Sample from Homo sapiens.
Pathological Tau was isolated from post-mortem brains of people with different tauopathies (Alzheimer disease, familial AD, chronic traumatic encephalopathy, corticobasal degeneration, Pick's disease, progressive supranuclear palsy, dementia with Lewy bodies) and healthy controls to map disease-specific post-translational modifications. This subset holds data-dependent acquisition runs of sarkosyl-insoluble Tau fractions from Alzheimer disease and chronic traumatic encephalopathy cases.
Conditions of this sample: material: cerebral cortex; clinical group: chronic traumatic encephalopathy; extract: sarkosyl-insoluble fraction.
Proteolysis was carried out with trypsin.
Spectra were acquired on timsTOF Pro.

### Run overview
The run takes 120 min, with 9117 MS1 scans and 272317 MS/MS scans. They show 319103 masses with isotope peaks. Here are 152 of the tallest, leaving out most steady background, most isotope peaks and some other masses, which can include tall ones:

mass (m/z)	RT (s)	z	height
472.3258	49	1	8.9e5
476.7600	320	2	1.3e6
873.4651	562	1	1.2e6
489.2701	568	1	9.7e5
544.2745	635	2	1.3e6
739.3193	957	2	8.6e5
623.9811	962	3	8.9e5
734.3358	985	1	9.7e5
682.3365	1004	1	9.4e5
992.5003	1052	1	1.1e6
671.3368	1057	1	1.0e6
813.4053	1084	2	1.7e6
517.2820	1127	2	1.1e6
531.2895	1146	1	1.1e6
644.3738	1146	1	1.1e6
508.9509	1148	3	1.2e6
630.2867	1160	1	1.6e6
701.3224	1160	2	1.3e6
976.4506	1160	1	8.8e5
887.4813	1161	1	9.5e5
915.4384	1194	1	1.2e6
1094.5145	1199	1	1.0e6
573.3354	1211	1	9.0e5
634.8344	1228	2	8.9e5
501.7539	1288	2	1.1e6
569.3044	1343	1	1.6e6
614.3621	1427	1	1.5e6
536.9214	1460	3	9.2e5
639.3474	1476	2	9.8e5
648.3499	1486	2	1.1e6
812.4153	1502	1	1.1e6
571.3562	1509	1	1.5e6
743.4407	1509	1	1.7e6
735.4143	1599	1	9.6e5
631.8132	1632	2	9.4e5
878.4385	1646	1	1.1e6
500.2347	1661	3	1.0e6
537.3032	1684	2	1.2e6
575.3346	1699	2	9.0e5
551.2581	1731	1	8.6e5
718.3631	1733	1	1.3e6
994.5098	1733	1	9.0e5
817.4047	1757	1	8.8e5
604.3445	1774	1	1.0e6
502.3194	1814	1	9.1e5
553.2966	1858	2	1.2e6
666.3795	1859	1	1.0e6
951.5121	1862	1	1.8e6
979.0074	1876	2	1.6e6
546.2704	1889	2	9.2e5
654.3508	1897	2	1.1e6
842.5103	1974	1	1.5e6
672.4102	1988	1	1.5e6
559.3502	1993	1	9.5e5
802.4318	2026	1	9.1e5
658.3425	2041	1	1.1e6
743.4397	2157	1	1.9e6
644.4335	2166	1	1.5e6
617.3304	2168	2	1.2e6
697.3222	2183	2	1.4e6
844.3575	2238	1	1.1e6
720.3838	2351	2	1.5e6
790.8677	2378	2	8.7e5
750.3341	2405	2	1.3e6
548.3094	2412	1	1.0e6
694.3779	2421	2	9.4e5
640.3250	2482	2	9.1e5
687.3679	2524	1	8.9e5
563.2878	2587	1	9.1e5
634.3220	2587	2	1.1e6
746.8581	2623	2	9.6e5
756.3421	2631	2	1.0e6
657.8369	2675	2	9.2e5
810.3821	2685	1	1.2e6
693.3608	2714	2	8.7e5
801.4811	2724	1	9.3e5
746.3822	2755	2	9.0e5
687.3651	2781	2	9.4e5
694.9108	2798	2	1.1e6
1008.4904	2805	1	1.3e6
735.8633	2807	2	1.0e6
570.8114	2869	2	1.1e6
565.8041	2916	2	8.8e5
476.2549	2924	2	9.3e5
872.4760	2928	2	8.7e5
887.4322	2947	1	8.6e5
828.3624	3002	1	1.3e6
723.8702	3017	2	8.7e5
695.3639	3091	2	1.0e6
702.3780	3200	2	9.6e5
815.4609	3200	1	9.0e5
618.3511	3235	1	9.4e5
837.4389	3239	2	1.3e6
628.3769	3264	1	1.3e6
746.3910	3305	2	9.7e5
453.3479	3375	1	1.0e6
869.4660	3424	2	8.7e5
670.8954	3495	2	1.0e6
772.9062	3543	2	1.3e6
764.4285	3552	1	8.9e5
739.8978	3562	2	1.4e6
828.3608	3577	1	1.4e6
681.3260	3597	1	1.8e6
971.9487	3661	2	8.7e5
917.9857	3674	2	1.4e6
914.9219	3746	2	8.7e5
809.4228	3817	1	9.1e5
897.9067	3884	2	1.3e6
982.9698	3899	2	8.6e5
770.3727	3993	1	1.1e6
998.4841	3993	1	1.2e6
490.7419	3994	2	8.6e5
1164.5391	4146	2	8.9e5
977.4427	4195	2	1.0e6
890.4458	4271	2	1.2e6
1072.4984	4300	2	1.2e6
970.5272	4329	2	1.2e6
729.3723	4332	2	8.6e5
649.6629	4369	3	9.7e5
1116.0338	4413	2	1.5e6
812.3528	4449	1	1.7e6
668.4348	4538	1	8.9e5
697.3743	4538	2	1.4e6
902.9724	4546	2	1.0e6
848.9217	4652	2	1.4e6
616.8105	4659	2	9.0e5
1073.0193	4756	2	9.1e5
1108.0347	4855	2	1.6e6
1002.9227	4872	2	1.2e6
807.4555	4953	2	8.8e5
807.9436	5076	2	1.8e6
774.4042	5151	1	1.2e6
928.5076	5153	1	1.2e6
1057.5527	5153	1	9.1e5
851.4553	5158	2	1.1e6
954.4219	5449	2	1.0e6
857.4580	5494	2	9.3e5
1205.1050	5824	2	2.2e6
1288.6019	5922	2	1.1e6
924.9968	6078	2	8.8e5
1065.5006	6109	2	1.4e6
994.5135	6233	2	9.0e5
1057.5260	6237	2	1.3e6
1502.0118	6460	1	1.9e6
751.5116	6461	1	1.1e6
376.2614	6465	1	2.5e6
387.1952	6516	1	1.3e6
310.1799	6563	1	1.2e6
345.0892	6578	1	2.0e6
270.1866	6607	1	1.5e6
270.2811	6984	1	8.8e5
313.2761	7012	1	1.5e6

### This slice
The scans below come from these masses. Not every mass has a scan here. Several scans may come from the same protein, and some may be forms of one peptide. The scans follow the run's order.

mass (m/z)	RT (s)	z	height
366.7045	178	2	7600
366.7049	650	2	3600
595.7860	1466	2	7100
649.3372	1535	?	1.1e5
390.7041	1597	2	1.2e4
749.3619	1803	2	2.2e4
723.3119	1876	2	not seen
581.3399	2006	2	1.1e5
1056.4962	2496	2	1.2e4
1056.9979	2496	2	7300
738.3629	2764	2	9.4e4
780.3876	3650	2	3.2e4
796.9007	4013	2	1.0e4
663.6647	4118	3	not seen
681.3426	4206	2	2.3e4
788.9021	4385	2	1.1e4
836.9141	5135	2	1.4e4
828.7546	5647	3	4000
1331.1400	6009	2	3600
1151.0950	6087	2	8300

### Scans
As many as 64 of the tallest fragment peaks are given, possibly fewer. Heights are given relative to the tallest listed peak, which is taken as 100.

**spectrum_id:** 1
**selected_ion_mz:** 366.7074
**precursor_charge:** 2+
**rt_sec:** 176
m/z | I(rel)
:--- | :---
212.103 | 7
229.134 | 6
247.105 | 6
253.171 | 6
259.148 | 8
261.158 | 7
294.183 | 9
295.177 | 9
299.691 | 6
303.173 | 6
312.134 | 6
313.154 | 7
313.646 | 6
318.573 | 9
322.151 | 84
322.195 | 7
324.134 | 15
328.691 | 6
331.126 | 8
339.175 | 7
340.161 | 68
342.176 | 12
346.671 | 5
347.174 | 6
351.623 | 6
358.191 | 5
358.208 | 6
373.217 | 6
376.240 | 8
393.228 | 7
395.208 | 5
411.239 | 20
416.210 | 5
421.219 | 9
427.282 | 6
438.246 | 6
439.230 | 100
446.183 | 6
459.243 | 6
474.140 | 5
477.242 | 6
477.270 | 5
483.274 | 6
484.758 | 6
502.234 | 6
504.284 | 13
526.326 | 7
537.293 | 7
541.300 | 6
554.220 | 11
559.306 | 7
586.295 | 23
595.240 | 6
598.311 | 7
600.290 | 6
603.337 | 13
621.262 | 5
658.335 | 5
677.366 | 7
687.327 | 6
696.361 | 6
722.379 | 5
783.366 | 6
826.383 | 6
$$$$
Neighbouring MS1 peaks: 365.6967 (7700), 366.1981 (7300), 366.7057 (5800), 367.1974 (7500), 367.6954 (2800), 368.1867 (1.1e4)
Top candidate: PNGAVFK
How sure: uncertain
Peak labels:
b(2) 212.103
y(5) 2+ 261.158
y(2) 294.183
b(4)-H2O 322.151
b(4) 340.161
internal NGAV 342.176
prec-NH3 2+ 358.191
a(5) 411.239
b(5)-H2O 421.219
b(5) 439.230
y(5)-NH3 504.284
b(6) 586.295

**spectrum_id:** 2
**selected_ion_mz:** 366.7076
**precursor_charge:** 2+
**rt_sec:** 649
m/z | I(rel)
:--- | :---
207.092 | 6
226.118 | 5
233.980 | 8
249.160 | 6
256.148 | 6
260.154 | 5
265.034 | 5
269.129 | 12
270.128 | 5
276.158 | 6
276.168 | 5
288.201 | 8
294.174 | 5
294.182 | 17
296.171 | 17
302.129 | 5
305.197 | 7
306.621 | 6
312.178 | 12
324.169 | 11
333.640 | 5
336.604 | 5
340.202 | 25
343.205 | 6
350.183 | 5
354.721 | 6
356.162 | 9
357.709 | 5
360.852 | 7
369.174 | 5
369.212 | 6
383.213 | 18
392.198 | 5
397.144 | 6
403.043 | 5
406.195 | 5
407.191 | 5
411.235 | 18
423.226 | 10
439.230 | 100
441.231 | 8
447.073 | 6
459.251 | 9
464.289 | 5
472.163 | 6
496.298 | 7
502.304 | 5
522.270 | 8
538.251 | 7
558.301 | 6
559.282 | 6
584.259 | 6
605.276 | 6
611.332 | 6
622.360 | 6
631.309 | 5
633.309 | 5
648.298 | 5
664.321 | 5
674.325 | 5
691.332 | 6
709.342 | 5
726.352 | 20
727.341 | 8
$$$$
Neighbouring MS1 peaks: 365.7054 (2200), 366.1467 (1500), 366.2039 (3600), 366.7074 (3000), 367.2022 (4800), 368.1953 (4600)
Top candidate: none found

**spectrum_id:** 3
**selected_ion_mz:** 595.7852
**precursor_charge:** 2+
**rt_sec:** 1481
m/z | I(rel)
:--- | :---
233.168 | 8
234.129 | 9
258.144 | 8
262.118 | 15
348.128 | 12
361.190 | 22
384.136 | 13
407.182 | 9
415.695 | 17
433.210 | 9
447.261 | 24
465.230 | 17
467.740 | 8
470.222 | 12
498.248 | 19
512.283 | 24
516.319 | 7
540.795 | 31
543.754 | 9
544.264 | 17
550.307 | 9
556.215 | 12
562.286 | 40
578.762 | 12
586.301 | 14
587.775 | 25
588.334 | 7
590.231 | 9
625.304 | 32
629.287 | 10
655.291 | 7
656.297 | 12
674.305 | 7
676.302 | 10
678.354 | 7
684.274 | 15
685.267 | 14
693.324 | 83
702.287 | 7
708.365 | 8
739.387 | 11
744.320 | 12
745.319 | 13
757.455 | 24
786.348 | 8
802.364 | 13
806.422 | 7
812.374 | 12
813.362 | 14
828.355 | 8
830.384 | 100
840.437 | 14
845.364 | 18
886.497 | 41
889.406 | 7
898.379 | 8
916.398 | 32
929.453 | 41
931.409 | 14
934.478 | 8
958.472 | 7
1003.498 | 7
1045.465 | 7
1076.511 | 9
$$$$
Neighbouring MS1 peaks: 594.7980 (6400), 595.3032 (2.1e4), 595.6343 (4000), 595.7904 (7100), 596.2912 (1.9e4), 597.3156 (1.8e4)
Top candidate: NFVHMDTAQK
How sure: secure
Peak labels:
y(2)-NH3 258.144
b(2) 262.118
b(3) 361.190
internal HMD 384.136
y(7)-NH3 2+ 407.182
y(7) 2+ 415.695
y(4) 447.261
y(8) 2+ 465.230
b(4) 498.248
y(5) 562.286
b(5) 629.287
y(6)-NH3 676.302
y(6) 693.324
b(6) 744.320
y(7)-H2O 812.374
y(7)-NH3 813.362
y(7) 830.384
b(7) 845.364
b(8)-H2O 898.379
b(8) 916.398
y(8) 929.453
y(9) 1076.511

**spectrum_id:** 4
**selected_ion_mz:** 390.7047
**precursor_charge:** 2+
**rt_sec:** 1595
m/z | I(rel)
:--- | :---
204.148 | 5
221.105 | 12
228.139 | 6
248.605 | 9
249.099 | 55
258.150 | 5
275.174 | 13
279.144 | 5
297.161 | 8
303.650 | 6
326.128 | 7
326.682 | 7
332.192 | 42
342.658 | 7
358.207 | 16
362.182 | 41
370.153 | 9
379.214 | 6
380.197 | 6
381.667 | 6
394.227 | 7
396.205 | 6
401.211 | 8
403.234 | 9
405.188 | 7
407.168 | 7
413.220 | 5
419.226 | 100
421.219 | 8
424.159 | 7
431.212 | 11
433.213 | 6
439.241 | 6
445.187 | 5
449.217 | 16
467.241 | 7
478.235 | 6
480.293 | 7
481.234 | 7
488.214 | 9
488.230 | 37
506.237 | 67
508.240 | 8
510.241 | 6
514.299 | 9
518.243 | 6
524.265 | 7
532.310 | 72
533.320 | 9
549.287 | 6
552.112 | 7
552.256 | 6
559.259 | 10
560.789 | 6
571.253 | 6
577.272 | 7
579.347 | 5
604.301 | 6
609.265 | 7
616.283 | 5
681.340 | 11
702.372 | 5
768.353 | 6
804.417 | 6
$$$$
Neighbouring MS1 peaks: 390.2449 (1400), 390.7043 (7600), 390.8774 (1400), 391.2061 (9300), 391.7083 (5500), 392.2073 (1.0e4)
Top candidate: (pyro)-QHISQGK
How sure: probable
Peak labels:
a(2) 221.105
b(2) 249.099
y(5)-NH3 2+ 258.150
y(3) 332.192
b(3) 362.182
y(4)-H2O 401.211
y(4) 419.226
a(4) 421.219
b(4) 449.217
y(5)-H2O 514.299
y(5) 532.310
b(5)-H2O 559.259
b(5) 577.272
b(6)-H2O 616.283

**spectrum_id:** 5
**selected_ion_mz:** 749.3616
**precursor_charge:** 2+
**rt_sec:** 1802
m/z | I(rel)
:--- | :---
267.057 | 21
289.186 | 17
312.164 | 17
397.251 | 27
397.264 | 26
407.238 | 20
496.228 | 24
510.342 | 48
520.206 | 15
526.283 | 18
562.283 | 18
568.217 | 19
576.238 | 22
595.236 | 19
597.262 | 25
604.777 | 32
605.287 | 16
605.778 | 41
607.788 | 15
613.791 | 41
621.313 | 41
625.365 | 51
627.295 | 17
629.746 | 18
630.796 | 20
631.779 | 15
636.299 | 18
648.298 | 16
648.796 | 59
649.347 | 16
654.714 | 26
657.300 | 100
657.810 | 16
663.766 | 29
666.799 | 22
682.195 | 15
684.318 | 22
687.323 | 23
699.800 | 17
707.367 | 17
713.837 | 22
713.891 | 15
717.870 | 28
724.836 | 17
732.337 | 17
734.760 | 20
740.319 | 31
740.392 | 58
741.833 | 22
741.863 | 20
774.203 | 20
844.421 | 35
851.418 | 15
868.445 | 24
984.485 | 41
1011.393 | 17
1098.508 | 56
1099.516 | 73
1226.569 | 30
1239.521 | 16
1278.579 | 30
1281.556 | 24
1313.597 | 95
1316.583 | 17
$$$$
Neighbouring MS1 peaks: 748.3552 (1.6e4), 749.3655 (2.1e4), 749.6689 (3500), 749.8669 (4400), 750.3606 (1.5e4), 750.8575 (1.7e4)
Top candidate: ALSQDDQDDIHLK
How sure: secure
Peak labels:
y(3) 397.251
y(4) 510.342
y(10)-H2O 2+ 604.777
y(10) 2+ 613.791
y(5) 625.365
y(11)-H2O 2+ 648.298
y(11)-NH3 2+ 648.796
y(11) 2+ 657.300
y(12) 2+ 713.837
b(7)-H2O 740.319
y(6) 740.392
y(7)-NH3 851.418
y(7) 868.445
y(9) 1098.508
y(9) isotope 1099.516
y(10) 1226.569
y(11) 1313.597

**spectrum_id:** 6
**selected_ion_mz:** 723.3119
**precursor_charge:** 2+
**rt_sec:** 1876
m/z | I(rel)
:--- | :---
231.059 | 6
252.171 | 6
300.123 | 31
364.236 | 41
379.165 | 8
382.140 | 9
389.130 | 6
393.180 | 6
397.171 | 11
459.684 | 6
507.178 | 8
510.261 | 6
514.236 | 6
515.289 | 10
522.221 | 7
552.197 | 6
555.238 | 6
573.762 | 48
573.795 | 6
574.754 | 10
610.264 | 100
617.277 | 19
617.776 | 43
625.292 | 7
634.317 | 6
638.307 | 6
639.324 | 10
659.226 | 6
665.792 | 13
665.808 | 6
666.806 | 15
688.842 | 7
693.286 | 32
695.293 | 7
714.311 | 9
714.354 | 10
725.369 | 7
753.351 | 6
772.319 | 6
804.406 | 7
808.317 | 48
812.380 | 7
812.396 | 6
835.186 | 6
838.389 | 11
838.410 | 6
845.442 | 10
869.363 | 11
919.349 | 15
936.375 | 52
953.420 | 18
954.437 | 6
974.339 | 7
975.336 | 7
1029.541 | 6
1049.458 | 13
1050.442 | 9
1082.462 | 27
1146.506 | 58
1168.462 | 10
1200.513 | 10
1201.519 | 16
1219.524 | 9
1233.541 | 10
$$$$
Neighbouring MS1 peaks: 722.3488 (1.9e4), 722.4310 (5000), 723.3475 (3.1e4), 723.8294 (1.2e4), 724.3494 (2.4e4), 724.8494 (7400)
Top candidate: DPSPIQDGNEDMK
How sure: secure
Peak labels:
b(3) 300.123
b(4)-H2O 379.165
y(3) 393.180
b(4) 397.171
y(8)-H2O 2+ 459.684
b(5) 510.261
y(4) 522.221
y(10) 2+ 573.762
y(11) 2+ 617.277
internal PIQDGN 625.292
b(6) 638.307
y(12) 2+ 665.808
y(6) 693.286
prec-H2O 2+ 714.311
b(7) 753.351
y(7) 808.317
y(8)-NH3 919.349
y(8) 936.375
y(9) 1049.458
y(10) 1146.506
b(11) 1168.462
y(11) 1233.541

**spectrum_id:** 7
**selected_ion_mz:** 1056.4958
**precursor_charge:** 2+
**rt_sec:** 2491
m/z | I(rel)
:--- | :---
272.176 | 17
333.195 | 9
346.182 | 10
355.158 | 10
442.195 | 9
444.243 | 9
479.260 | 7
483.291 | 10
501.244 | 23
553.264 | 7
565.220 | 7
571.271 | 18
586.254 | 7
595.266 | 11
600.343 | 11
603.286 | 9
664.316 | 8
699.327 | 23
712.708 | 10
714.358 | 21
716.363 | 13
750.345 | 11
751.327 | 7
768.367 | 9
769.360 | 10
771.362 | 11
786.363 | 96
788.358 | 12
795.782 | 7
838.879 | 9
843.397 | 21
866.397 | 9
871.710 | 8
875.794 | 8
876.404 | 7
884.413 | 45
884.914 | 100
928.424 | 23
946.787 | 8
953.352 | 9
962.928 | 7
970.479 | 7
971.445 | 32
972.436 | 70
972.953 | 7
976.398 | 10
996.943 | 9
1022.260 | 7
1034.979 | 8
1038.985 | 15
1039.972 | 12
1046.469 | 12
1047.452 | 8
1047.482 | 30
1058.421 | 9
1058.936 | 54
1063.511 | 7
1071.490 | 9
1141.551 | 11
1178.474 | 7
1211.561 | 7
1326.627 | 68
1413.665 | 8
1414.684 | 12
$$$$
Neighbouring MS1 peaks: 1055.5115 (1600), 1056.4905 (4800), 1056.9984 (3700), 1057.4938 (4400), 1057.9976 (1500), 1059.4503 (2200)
Top candidate: GLSSPEQSPGTVEENVDNPR
How sure: secure
Peak labels:
y(2) 272.176
internal SPEQ 442.195
y(4) 501.244
b(6)-H2O 553.264
b(6) 571.271
b(7) 699.327
y(6) 714.358
y(14) 2+ 771.362
b(8) 786.363
y(7) 843.397
b(9)-NH3 866.397
y(16) 2+ 884.413
y(18)-NH3 2+ 962.928
y(18) 2+ 971.445
y(8) 972.436
prec-H2O 2+ 1047.482
y(9) 1071.490
y(11)-H2O 1211.561
y(12) 1326.627
y(13) 1413.665

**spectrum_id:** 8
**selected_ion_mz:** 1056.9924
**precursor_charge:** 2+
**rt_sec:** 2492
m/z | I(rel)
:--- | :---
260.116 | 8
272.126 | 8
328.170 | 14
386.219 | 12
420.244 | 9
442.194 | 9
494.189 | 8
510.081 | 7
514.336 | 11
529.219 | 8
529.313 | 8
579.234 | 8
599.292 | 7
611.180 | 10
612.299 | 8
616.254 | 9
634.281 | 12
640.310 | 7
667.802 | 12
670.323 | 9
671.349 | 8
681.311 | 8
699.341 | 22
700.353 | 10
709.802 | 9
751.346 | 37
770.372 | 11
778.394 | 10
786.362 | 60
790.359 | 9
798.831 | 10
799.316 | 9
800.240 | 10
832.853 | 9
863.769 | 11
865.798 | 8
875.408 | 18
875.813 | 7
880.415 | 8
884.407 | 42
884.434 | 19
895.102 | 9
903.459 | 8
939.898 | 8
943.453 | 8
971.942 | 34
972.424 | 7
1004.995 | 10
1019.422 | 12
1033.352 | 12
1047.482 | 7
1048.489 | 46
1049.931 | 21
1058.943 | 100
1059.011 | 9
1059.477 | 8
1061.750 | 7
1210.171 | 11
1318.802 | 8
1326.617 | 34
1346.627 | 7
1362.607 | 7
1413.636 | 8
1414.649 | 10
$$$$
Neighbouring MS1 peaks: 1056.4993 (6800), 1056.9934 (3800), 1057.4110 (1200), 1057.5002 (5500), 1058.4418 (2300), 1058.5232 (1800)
Top candidate: GLSSPEQSPGTVEENVDNPR picked at isotope +1
How sure: outside chance
Peak labels:
y(3) 386.219
internal SPEQ 442.194
b(7)-H2O 681.311
b(7) 699.341
b(8) 786.362
y(16)-H2O 2+ 875.408
y(16) 2+ 884.407
y(8) 972.424
prec-H2O 2+ 1047.482
y(12) 1326.617
y(13) 1413.636
y(13) isotope 1414.649

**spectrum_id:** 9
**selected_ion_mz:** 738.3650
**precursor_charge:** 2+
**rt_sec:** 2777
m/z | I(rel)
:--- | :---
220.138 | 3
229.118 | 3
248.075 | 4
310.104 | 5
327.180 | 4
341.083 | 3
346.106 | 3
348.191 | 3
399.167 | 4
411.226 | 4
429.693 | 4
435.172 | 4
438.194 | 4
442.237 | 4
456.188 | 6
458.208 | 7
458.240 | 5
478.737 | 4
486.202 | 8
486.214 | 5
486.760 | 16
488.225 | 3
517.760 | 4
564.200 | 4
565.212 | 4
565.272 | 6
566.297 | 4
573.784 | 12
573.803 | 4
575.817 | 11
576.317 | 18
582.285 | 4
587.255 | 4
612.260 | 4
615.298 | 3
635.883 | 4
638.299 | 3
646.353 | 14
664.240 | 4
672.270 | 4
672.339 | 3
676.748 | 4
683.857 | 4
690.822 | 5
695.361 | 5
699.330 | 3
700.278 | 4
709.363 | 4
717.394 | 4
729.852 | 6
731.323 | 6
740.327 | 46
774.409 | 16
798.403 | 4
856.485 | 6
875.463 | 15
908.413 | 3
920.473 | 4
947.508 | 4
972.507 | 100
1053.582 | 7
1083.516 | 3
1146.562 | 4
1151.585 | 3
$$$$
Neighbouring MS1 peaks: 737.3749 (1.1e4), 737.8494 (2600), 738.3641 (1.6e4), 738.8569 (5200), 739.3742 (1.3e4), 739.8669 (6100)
Top candidate: DLTC(pam)PTGASAELAR
How sure: secure
Peak labels:
b(2) 229.118
b(4)-H2O 486.202
y(10) 2+ 486.760
y(11)-NH3 2+ 565.272
y(11) 2+ 573.784
y(12)-H2O 2+ 615.298
y(6) 646.353
y(13)-NH3 2+ 672.339
y(7) 717.394
prec-NH3 2+ 729.852
y(8) 774.409
y(9) 875.463
y(10) 972.507
y(11) 1146.562

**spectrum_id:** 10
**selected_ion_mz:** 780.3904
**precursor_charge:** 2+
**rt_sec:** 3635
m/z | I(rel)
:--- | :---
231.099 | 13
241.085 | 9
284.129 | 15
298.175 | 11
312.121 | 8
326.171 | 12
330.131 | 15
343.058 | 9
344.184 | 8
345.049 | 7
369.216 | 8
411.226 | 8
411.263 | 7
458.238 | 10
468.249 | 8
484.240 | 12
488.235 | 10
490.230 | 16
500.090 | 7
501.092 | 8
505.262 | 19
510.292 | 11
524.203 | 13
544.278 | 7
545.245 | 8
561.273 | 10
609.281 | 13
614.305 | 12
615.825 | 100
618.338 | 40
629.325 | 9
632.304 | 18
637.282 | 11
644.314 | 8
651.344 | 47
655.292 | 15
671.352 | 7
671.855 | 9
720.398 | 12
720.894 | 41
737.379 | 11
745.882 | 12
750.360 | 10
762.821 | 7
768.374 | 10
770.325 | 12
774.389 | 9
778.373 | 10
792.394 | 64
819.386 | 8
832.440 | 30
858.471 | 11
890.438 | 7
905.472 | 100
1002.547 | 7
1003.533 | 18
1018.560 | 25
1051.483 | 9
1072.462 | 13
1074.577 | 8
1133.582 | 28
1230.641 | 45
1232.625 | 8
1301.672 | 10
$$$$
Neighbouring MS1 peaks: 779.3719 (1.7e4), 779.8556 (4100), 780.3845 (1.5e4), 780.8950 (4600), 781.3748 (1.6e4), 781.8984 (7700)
Top candidate: EEAPDILC(pam)LQETK
How sure: secure
Peak labels:
a(2) 231.099
b(2)-H2O 241.085
b(3)-H2O 312.121
internal PDI 326.171
b(3) 330.131
y(4)-NH3 488.235
y(4) 505.262
b(5)-H2O 524.203
y(10) 2+ 615.825
y(5) 618.338
b(6)-H2O 637.282
y(11) 2+ 651.344
b(6) 655.292
b(7)-H2O 750.360
b(7) 768.374
y(6)-H2O 774.389
y(6) 792.394
y(7) 905.472
y(8) 1018.560
y(9) 1133.582
y(10) 1230.641
y(11) 1301.672

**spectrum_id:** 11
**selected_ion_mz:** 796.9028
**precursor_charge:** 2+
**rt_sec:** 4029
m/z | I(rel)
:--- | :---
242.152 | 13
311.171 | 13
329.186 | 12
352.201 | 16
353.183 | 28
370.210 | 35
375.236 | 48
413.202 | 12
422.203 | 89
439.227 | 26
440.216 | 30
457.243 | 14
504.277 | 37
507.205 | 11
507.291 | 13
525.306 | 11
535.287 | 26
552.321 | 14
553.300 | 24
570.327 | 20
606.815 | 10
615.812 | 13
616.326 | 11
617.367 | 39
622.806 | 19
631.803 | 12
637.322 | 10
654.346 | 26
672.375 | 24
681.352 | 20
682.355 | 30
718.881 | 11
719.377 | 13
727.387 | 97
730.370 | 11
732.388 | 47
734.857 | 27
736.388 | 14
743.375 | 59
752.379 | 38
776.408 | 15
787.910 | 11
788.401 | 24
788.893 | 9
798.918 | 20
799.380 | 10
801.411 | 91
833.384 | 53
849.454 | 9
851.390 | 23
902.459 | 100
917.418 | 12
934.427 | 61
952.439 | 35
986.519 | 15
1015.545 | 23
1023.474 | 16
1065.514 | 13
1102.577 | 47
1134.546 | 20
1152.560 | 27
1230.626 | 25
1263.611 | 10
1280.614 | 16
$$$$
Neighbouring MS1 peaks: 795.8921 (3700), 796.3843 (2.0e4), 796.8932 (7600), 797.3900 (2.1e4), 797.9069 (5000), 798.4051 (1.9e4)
Top candidate: no confident match

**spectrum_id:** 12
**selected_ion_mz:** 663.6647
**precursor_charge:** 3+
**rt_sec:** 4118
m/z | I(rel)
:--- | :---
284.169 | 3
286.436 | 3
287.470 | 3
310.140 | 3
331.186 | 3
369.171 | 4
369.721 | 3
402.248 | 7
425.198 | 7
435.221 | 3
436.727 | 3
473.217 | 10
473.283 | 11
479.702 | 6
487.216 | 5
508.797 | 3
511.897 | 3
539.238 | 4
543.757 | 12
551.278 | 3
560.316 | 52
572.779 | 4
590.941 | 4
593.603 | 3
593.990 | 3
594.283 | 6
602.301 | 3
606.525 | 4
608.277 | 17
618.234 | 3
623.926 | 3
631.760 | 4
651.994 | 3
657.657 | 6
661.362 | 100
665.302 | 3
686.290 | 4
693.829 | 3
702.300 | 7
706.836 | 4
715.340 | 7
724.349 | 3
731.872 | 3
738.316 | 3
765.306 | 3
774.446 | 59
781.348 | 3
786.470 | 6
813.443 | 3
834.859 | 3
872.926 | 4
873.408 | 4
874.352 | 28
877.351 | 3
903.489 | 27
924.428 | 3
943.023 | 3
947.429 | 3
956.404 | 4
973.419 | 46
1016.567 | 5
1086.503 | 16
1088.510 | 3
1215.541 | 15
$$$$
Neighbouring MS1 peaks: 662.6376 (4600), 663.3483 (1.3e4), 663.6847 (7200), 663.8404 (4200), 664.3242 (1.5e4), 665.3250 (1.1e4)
Top candidate: C(pam)LHNYN(deam)GVLEITSALNR
How sure: probable
Peak labels:
y(6) 2+ 331.186
y(3) 402.248
b(3) 425.198
y(4) 473.283
b(8) 2+ 487.216
y(9) 2+ 508.797
b(4) 539.238
b(9) 2+ 543.757
y(5) 560.316
b(10) 2+ 608.277
prec-H2O 3+ 657.657
y(6) 661.362
b(5) 702.300
b(12)-NH3 2+ 706.836
b(12) 2+ 715.340
y(7) 774.446
b(7) 874.352
y(8) 903.489
b(8)-NH3 956.404
b(8) 973.419
y(9) 1016.567
b(9) 1086.503
b(10) 1215.541

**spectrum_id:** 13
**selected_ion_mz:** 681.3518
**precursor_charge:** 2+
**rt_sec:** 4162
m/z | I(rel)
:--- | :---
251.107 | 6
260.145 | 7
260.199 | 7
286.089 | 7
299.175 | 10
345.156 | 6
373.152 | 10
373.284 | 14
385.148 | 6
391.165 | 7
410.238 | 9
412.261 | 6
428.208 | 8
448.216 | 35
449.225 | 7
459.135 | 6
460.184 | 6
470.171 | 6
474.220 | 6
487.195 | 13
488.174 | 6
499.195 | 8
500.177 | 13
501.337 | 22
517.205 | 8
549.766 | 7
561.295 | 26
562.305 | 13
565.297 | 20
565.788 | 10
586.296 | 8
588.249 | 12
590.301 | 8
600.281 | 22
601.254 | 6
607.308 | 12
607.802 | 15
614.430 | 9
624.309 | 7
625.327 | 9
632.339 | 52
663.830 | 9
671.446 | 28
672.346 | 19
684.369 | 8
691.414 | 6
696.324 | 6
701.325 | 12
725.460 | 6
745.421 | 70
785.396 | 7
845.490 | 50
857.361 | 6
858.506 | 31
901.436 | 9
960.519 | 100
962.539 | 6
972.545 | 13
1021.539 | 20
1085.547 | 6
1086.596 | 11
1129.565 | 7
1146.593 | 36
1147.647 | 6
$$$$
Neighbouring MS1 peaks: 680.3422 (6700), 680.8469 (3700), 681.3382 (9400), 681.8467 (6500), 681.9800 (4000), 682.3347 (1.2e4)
Top candidate: NTWDC(pam)GLQILK
How sure: secure
Peak labels:
y(2) 260.199
y(3) 373.284
b(3)-NH3 385.148
internal DC(pam)GL 460.184
b(4)-H2O 499.195
b(4)-NH3 500.177
y(4) 501.337
b(4) 517.205
y(9)-NH3 2+ 565.297
y(5) 614.430
y(6) 671.446
prec-H2O 2+ 672.346
y(7) 845.490
y(8) 960.519
y(9)-NH3 1129.565
y(9) 1146.593

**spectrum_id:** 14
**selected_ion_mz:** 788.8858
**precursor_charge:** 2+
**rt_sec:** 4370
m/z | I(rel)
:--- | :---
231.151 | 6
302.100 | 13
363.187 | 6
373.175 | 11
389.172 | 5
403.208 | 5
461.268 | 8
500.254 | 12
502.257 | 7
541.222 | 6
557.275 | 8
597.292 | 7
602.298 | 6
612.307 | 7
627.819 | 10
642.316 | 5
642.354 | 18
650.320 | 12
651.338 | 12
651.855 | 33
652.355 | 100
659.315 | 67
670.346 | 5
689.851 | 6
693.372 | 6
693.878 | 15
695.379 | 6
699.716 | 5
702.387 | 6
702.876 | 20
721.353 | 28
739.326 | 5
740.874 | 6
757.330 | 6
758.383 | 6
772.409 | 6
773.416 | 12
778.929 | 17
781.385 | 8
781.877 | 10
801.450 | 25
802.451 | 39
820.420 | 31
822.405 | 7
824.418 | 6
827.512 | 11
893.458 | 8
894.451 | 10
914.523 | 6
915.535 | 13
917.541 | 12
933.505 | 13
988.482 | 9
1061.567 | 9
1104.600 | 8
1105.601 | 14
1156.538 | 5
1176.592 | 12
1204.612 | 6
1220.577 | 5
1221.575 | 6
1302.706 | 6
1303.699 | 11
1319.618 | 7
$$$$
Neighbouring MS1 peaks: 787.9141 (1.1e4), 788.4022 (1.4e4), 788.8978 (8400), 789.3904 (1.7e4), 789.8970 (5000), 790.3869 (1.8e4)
Top candidate: GEDVDQLVAC(pam)IESK
How sure: secure
Peak labels:
b(3) 302.100
y(3) 363.187
y(5) 650.320
y(6) 721.353
b(7)-H2O 739.326
b(7) 757.330
y(7) 820.420
y(8) 933.505
y(9) 1061.567
y(10) 1176.592

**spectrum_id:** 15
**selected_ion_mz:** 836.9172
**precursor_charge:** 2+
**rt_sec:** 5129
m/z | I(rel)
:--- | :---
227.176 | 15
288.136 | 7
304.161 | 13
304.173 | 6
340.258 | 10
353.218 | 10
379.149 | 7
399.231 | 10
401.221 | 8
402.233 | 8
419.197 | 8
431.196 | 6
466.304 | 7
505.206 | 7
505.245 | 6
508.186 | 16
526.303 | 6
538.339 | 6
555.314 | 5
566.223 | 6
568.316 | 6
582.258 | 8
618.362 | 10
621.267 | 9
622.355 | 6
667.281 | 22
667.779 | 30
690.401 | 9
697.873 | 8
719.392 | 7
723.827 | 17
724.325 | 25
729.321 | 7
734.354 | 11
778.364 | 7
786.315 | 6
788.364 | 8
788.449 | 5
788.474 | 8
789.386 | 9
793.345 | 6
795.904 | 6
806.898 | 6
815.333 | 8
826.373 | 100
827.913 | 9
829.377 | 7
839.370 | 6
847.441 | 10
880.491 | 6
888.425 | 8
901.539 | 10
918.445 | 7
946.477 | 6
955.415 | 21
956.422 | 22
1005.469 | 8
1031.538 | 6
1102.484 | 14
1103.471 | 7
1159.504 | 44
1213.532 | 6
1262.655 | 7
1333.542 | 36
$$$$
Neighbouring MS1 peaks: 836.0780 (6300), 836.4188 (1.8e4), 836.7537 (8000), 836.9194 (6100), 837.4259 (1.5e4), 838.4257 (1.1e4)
Top candidate: ILLC(pam)GFEPFYDER
How sure: probable
Peak labels:
b(2) 227.176
internal LC(pam) 288.136
y(2) 304.161
b(3) 340.258
internal LLC(pam) 401.221
internal GFEP 431.196
internal C(pam)GFE 508.186
y(4) 582.258
y(10) 2+ 667.281
y(10) 2+ isotope 667.779
y(11) 2+ 723.827
y(11) 2+ isotope 724.325
y(5) 729.321
y(6) 826.373
b(7) 847.441
y(7) 955.415
y(7) isotope 956.422
y(8) 1102.484
y(9) 1159.504
y(10) 1333.542

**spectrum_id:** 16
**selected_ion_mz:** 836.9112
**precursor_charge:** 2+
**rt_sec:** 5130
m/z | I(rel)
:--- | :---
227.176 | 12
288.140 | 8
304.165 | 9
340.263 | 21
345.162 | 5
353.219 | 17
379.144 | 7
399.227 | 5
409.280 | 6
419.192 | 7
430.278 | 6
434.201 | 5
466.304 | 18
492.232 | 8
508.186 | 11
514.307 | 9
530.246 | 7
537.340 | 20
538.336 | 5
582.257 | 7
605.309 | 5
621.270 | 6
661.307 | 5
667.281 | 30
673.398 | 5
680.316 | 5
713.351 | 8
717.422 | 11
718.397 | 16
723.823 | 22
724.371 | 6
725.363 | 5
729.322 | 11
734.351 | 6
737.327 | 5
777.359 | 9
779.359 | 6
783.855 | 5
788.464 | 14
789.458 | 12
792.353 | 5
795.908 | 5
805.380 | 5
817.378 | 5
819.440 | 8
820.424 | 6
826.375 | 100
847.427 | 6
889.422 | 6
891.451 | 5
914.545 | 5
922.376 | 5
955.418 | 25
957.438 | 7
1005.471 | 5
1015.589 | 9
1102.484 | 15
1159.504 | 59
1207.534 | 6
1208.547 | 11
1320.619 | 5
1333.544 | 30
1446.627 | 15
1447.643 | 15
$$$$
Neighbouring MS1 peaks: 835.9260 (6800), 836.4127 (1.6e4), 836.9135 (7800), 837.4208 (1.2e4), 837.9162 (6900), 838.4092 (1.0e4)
The same precursor as scan 15 and at about the same time. The peaks in common include that scan's y(5), y(6), y(7), y(8), y(9), y(10), y(10) 2+ and y(11) 2+.
Top candidate: ILLC(pam)GFEPFYDER
How sure: secure
Peak labels:
b(2) 227.176
internal LC(pam) 288.140
y(2) 304.165
b(3) 340.263
internal LC(pam)G 345.162
internal C(pam)GF 379.144
y(3) 419.192
internal LC(pam)GF 492.232
internal C(pam)GFE 508.186
b(4) 514.307
y(4) 582.257
y(10) 2+ 667.281
b(6) 718.397
y(11) 2+ 723.823
y(5) 729.322
y(6) 826.375
y(7) 955.418
y(8) 1102.484
y(9) 1159.504
y(10) 1333.544
y(11) 1446.627
y(11) isotope 1447.643

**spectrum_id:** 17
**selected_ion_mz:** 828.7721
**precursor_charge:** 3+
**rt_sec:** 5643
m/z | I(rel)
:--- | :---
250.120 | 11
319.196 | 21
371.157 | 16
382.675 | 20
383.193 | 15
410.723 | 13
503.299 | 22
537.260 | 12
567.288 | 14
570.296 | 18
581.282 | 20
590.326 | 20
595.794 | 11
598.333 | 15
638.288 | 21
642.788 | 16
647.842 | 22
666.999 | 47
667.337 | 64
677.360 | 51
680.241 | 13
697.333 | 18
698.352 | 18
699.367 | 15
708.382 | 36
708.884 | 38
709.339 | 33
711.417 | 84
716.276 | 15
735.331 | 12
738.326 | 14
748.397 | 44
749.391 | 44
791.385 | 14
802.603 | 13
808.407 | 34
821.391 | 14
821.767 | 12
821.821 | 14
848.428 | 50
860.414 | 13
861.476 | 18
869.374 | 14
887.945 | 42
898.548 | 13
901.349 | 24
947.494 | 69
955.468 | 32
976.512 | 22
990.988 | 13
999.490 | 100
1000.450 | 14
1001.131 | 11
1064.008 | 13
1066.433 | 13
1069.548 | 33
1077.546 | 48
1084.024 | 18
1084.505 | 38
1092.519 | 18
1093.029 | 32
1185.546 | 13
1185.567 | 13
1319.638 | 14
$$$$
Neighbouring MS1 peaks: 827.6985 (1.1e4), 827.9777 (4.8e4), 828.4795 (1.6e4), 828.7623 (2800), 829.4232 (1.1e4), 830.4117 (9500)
Top candidate: YHALLIPSC(pam)PGALTDLASSGSLAR
How sure: probable
Peak labels:
y(5) 503.299
y(6) 590.326
b(5) 598.333
b(12) 2+ 647.842
y(7) 677.360
y(15)-H2O 2+ 699.367
y(15) 2+ 708.382
y(15) 2+ isotope 708.884
b(6) 711.417
y(8) 748.397
y(9) 861.476
y(10) 976.512
b(9) 1069.548
y(11) 1077.546

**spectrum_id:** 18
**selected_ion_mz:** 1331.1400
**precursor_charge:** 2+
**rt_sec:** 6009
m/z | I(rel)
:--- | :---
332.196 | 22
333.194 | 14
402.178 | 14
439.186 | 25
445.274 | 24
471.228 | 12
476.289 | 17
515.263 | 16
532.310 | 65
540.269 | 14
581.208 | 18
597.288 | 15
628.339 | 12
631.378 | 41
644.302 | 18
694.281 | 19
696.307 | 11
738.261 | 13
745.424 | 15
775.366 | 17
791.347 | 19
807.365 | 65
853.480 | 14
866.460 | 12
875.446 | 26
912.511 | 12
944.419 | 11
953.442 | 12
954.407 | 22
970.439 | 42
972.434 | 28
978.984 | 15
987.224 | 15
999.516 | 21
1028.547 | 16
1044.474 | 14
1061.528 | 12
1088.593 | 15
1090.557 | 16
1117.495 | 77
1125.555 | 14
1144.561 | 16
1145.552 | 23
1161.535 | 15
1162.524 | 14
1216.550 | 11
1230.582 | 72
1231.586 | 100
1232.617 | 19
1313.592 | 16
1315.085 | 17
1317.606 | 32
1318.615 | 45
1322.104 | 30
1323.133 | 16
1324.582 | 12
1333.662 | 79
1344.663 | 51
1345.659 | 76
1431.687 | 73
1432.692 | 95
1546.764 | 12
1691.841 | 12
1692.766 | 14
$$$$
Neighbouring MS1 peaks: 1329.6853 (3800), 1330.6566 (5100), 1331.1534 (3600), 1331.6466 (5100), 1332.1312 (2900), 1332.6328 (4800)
Top candidate: ILNC(pam)EYYFISPWWDEVSLNAK
How sure: secure
Peak labels:
y(3) 332.196
internal LNC(pam) 402.178
y(4) 445.274
b(4) 515.263
y(5) 532.310
y(6) 631.378
b(5) 644.302
b(6) 807.365
y(8) 875.446
b(7) 970.439
y(9) 1061.528
b(8) 1117.495
b(9) 1230.582
b(9) isotope 1231.586
b(10) 1317.606
b(10) isotope 1318.615
y(11) 1344.663
y(11) isotope 1345.659
y(12) 1431.687
y(12) isotope 1432.692
y(14) 1691.841

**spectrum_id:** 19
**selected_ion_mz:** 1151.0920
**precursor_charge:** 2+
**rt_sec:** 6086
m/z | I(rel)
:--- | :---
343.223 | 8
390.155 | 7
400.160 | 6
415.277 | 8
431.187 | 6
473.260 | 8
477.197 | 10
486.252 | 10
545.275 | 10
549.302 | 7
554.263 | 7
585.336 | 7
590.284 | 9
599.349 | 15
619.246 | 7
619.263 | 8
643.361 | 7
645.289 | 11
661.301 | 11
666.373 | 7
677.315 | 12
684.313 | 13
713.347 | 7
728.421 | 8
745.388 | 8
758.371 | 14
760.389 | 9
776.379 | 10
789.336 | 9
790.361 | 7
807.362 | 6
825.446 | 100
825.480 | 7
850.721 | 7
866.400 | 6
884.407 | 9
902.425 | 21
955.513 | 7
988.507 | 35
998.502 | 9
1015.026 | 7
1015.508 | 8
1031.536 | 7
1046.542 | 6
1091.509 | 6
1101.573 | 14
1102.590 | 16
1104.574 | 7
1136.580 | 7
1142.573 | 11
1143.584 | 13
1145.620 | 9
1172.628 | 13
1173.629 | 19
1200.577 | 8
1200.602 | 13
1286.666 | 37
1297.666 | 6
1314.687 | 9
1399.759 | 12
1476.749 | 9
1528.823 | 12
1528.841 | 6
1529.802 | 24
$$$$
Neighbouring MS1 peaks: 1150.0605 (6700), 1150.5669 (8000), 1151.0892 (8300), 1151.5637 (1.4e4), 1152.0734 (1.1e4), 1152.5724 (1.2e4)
Top candidate: DGTVLC(pam)ELINALYPEGQAPVK
How sure: probable
Peak labels:
b(5) 486.252
y(6) 599.349
b(7) 789.336
y(8) 825.446
b(8)-H2O 884.407
b(8) 902.425
y(9) 988.507
b(9) 1015.508
y(10) 1101.573
prec-NH3 2+ 1142.573
y(11) 1172.628
b(11) 1200.602
y(12) 1286.666
y(13) 1399.759
b(13) 1476.749

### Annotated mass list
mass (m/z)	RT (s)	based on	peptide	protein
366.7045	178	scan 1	PNGAVFK (uncertain)	CCDC168, if the peptide is right
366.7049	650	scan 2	unlabelled	-
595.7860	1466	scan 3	NFVHMDTAQK	CAMK4
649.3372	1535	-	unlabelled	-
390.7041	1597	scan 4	(pyro)-QHISQGK	CCDC168 (or a close relative)
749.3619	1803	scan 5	ALSQDDQDDIHLK	RASGRF2
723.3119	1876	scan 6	DPSPIQDGNEDMK	CAMK4
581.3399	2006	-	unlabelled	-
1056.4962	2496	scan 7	GLSSPEQSPGTVEENVDNPR	RASGRF2
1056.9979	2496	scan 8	GLSSPEQSPGTVEENVDNPR picked at isotope +1 (only a guess)	RASGRF2, if the peptide is right
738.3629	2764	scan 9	DLTC(pam)PTGASAELAR	CARNS1
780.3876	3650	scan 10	EEAPDILC(pam)LQETK	APEX1
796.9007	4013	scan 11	unlabelled	-
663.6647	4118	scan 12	C(pam)LHNYN(deam)GVLEITSALNR	RASGRF2
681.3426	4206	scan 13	NTWDC(pam)GLQILK	SLC25A1
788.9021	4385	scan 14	GEDVDQLVAC(pam)IESK	PDXDC1
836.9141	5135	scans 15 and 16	ILLC(pam)GFEPFYDER	CAMK4
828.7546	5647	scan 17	YHALLIPSC(pam)PGALTDLASSGSLAR	GATD1
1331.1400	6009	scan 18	ILNC(pam)EYYFISPWWDEVSLNAK	CAMK4
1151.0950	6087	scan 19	DGTVLC(pam)ELINALYPEGQAPVK	TAGLN2

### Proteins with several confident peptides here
- Scans 3, 6, 15, 16 and 18: 4 peptides of Calcium/calmodulin-dependent protein kinase type IV (CAMK4, Q16566). These scans cover residues 233-245, 254-274, 306-315 and 358-370 of its 473 residues.
- Scans 5, 7 and 12: 3 peptides of Ras-specific guanine nucleotide-releasing factor 2 (RASGRF2, O14827). These scans cover residues 791-810, 970-982 and 1086-1102 of its 1237 residues. Scan 8 may belong here too.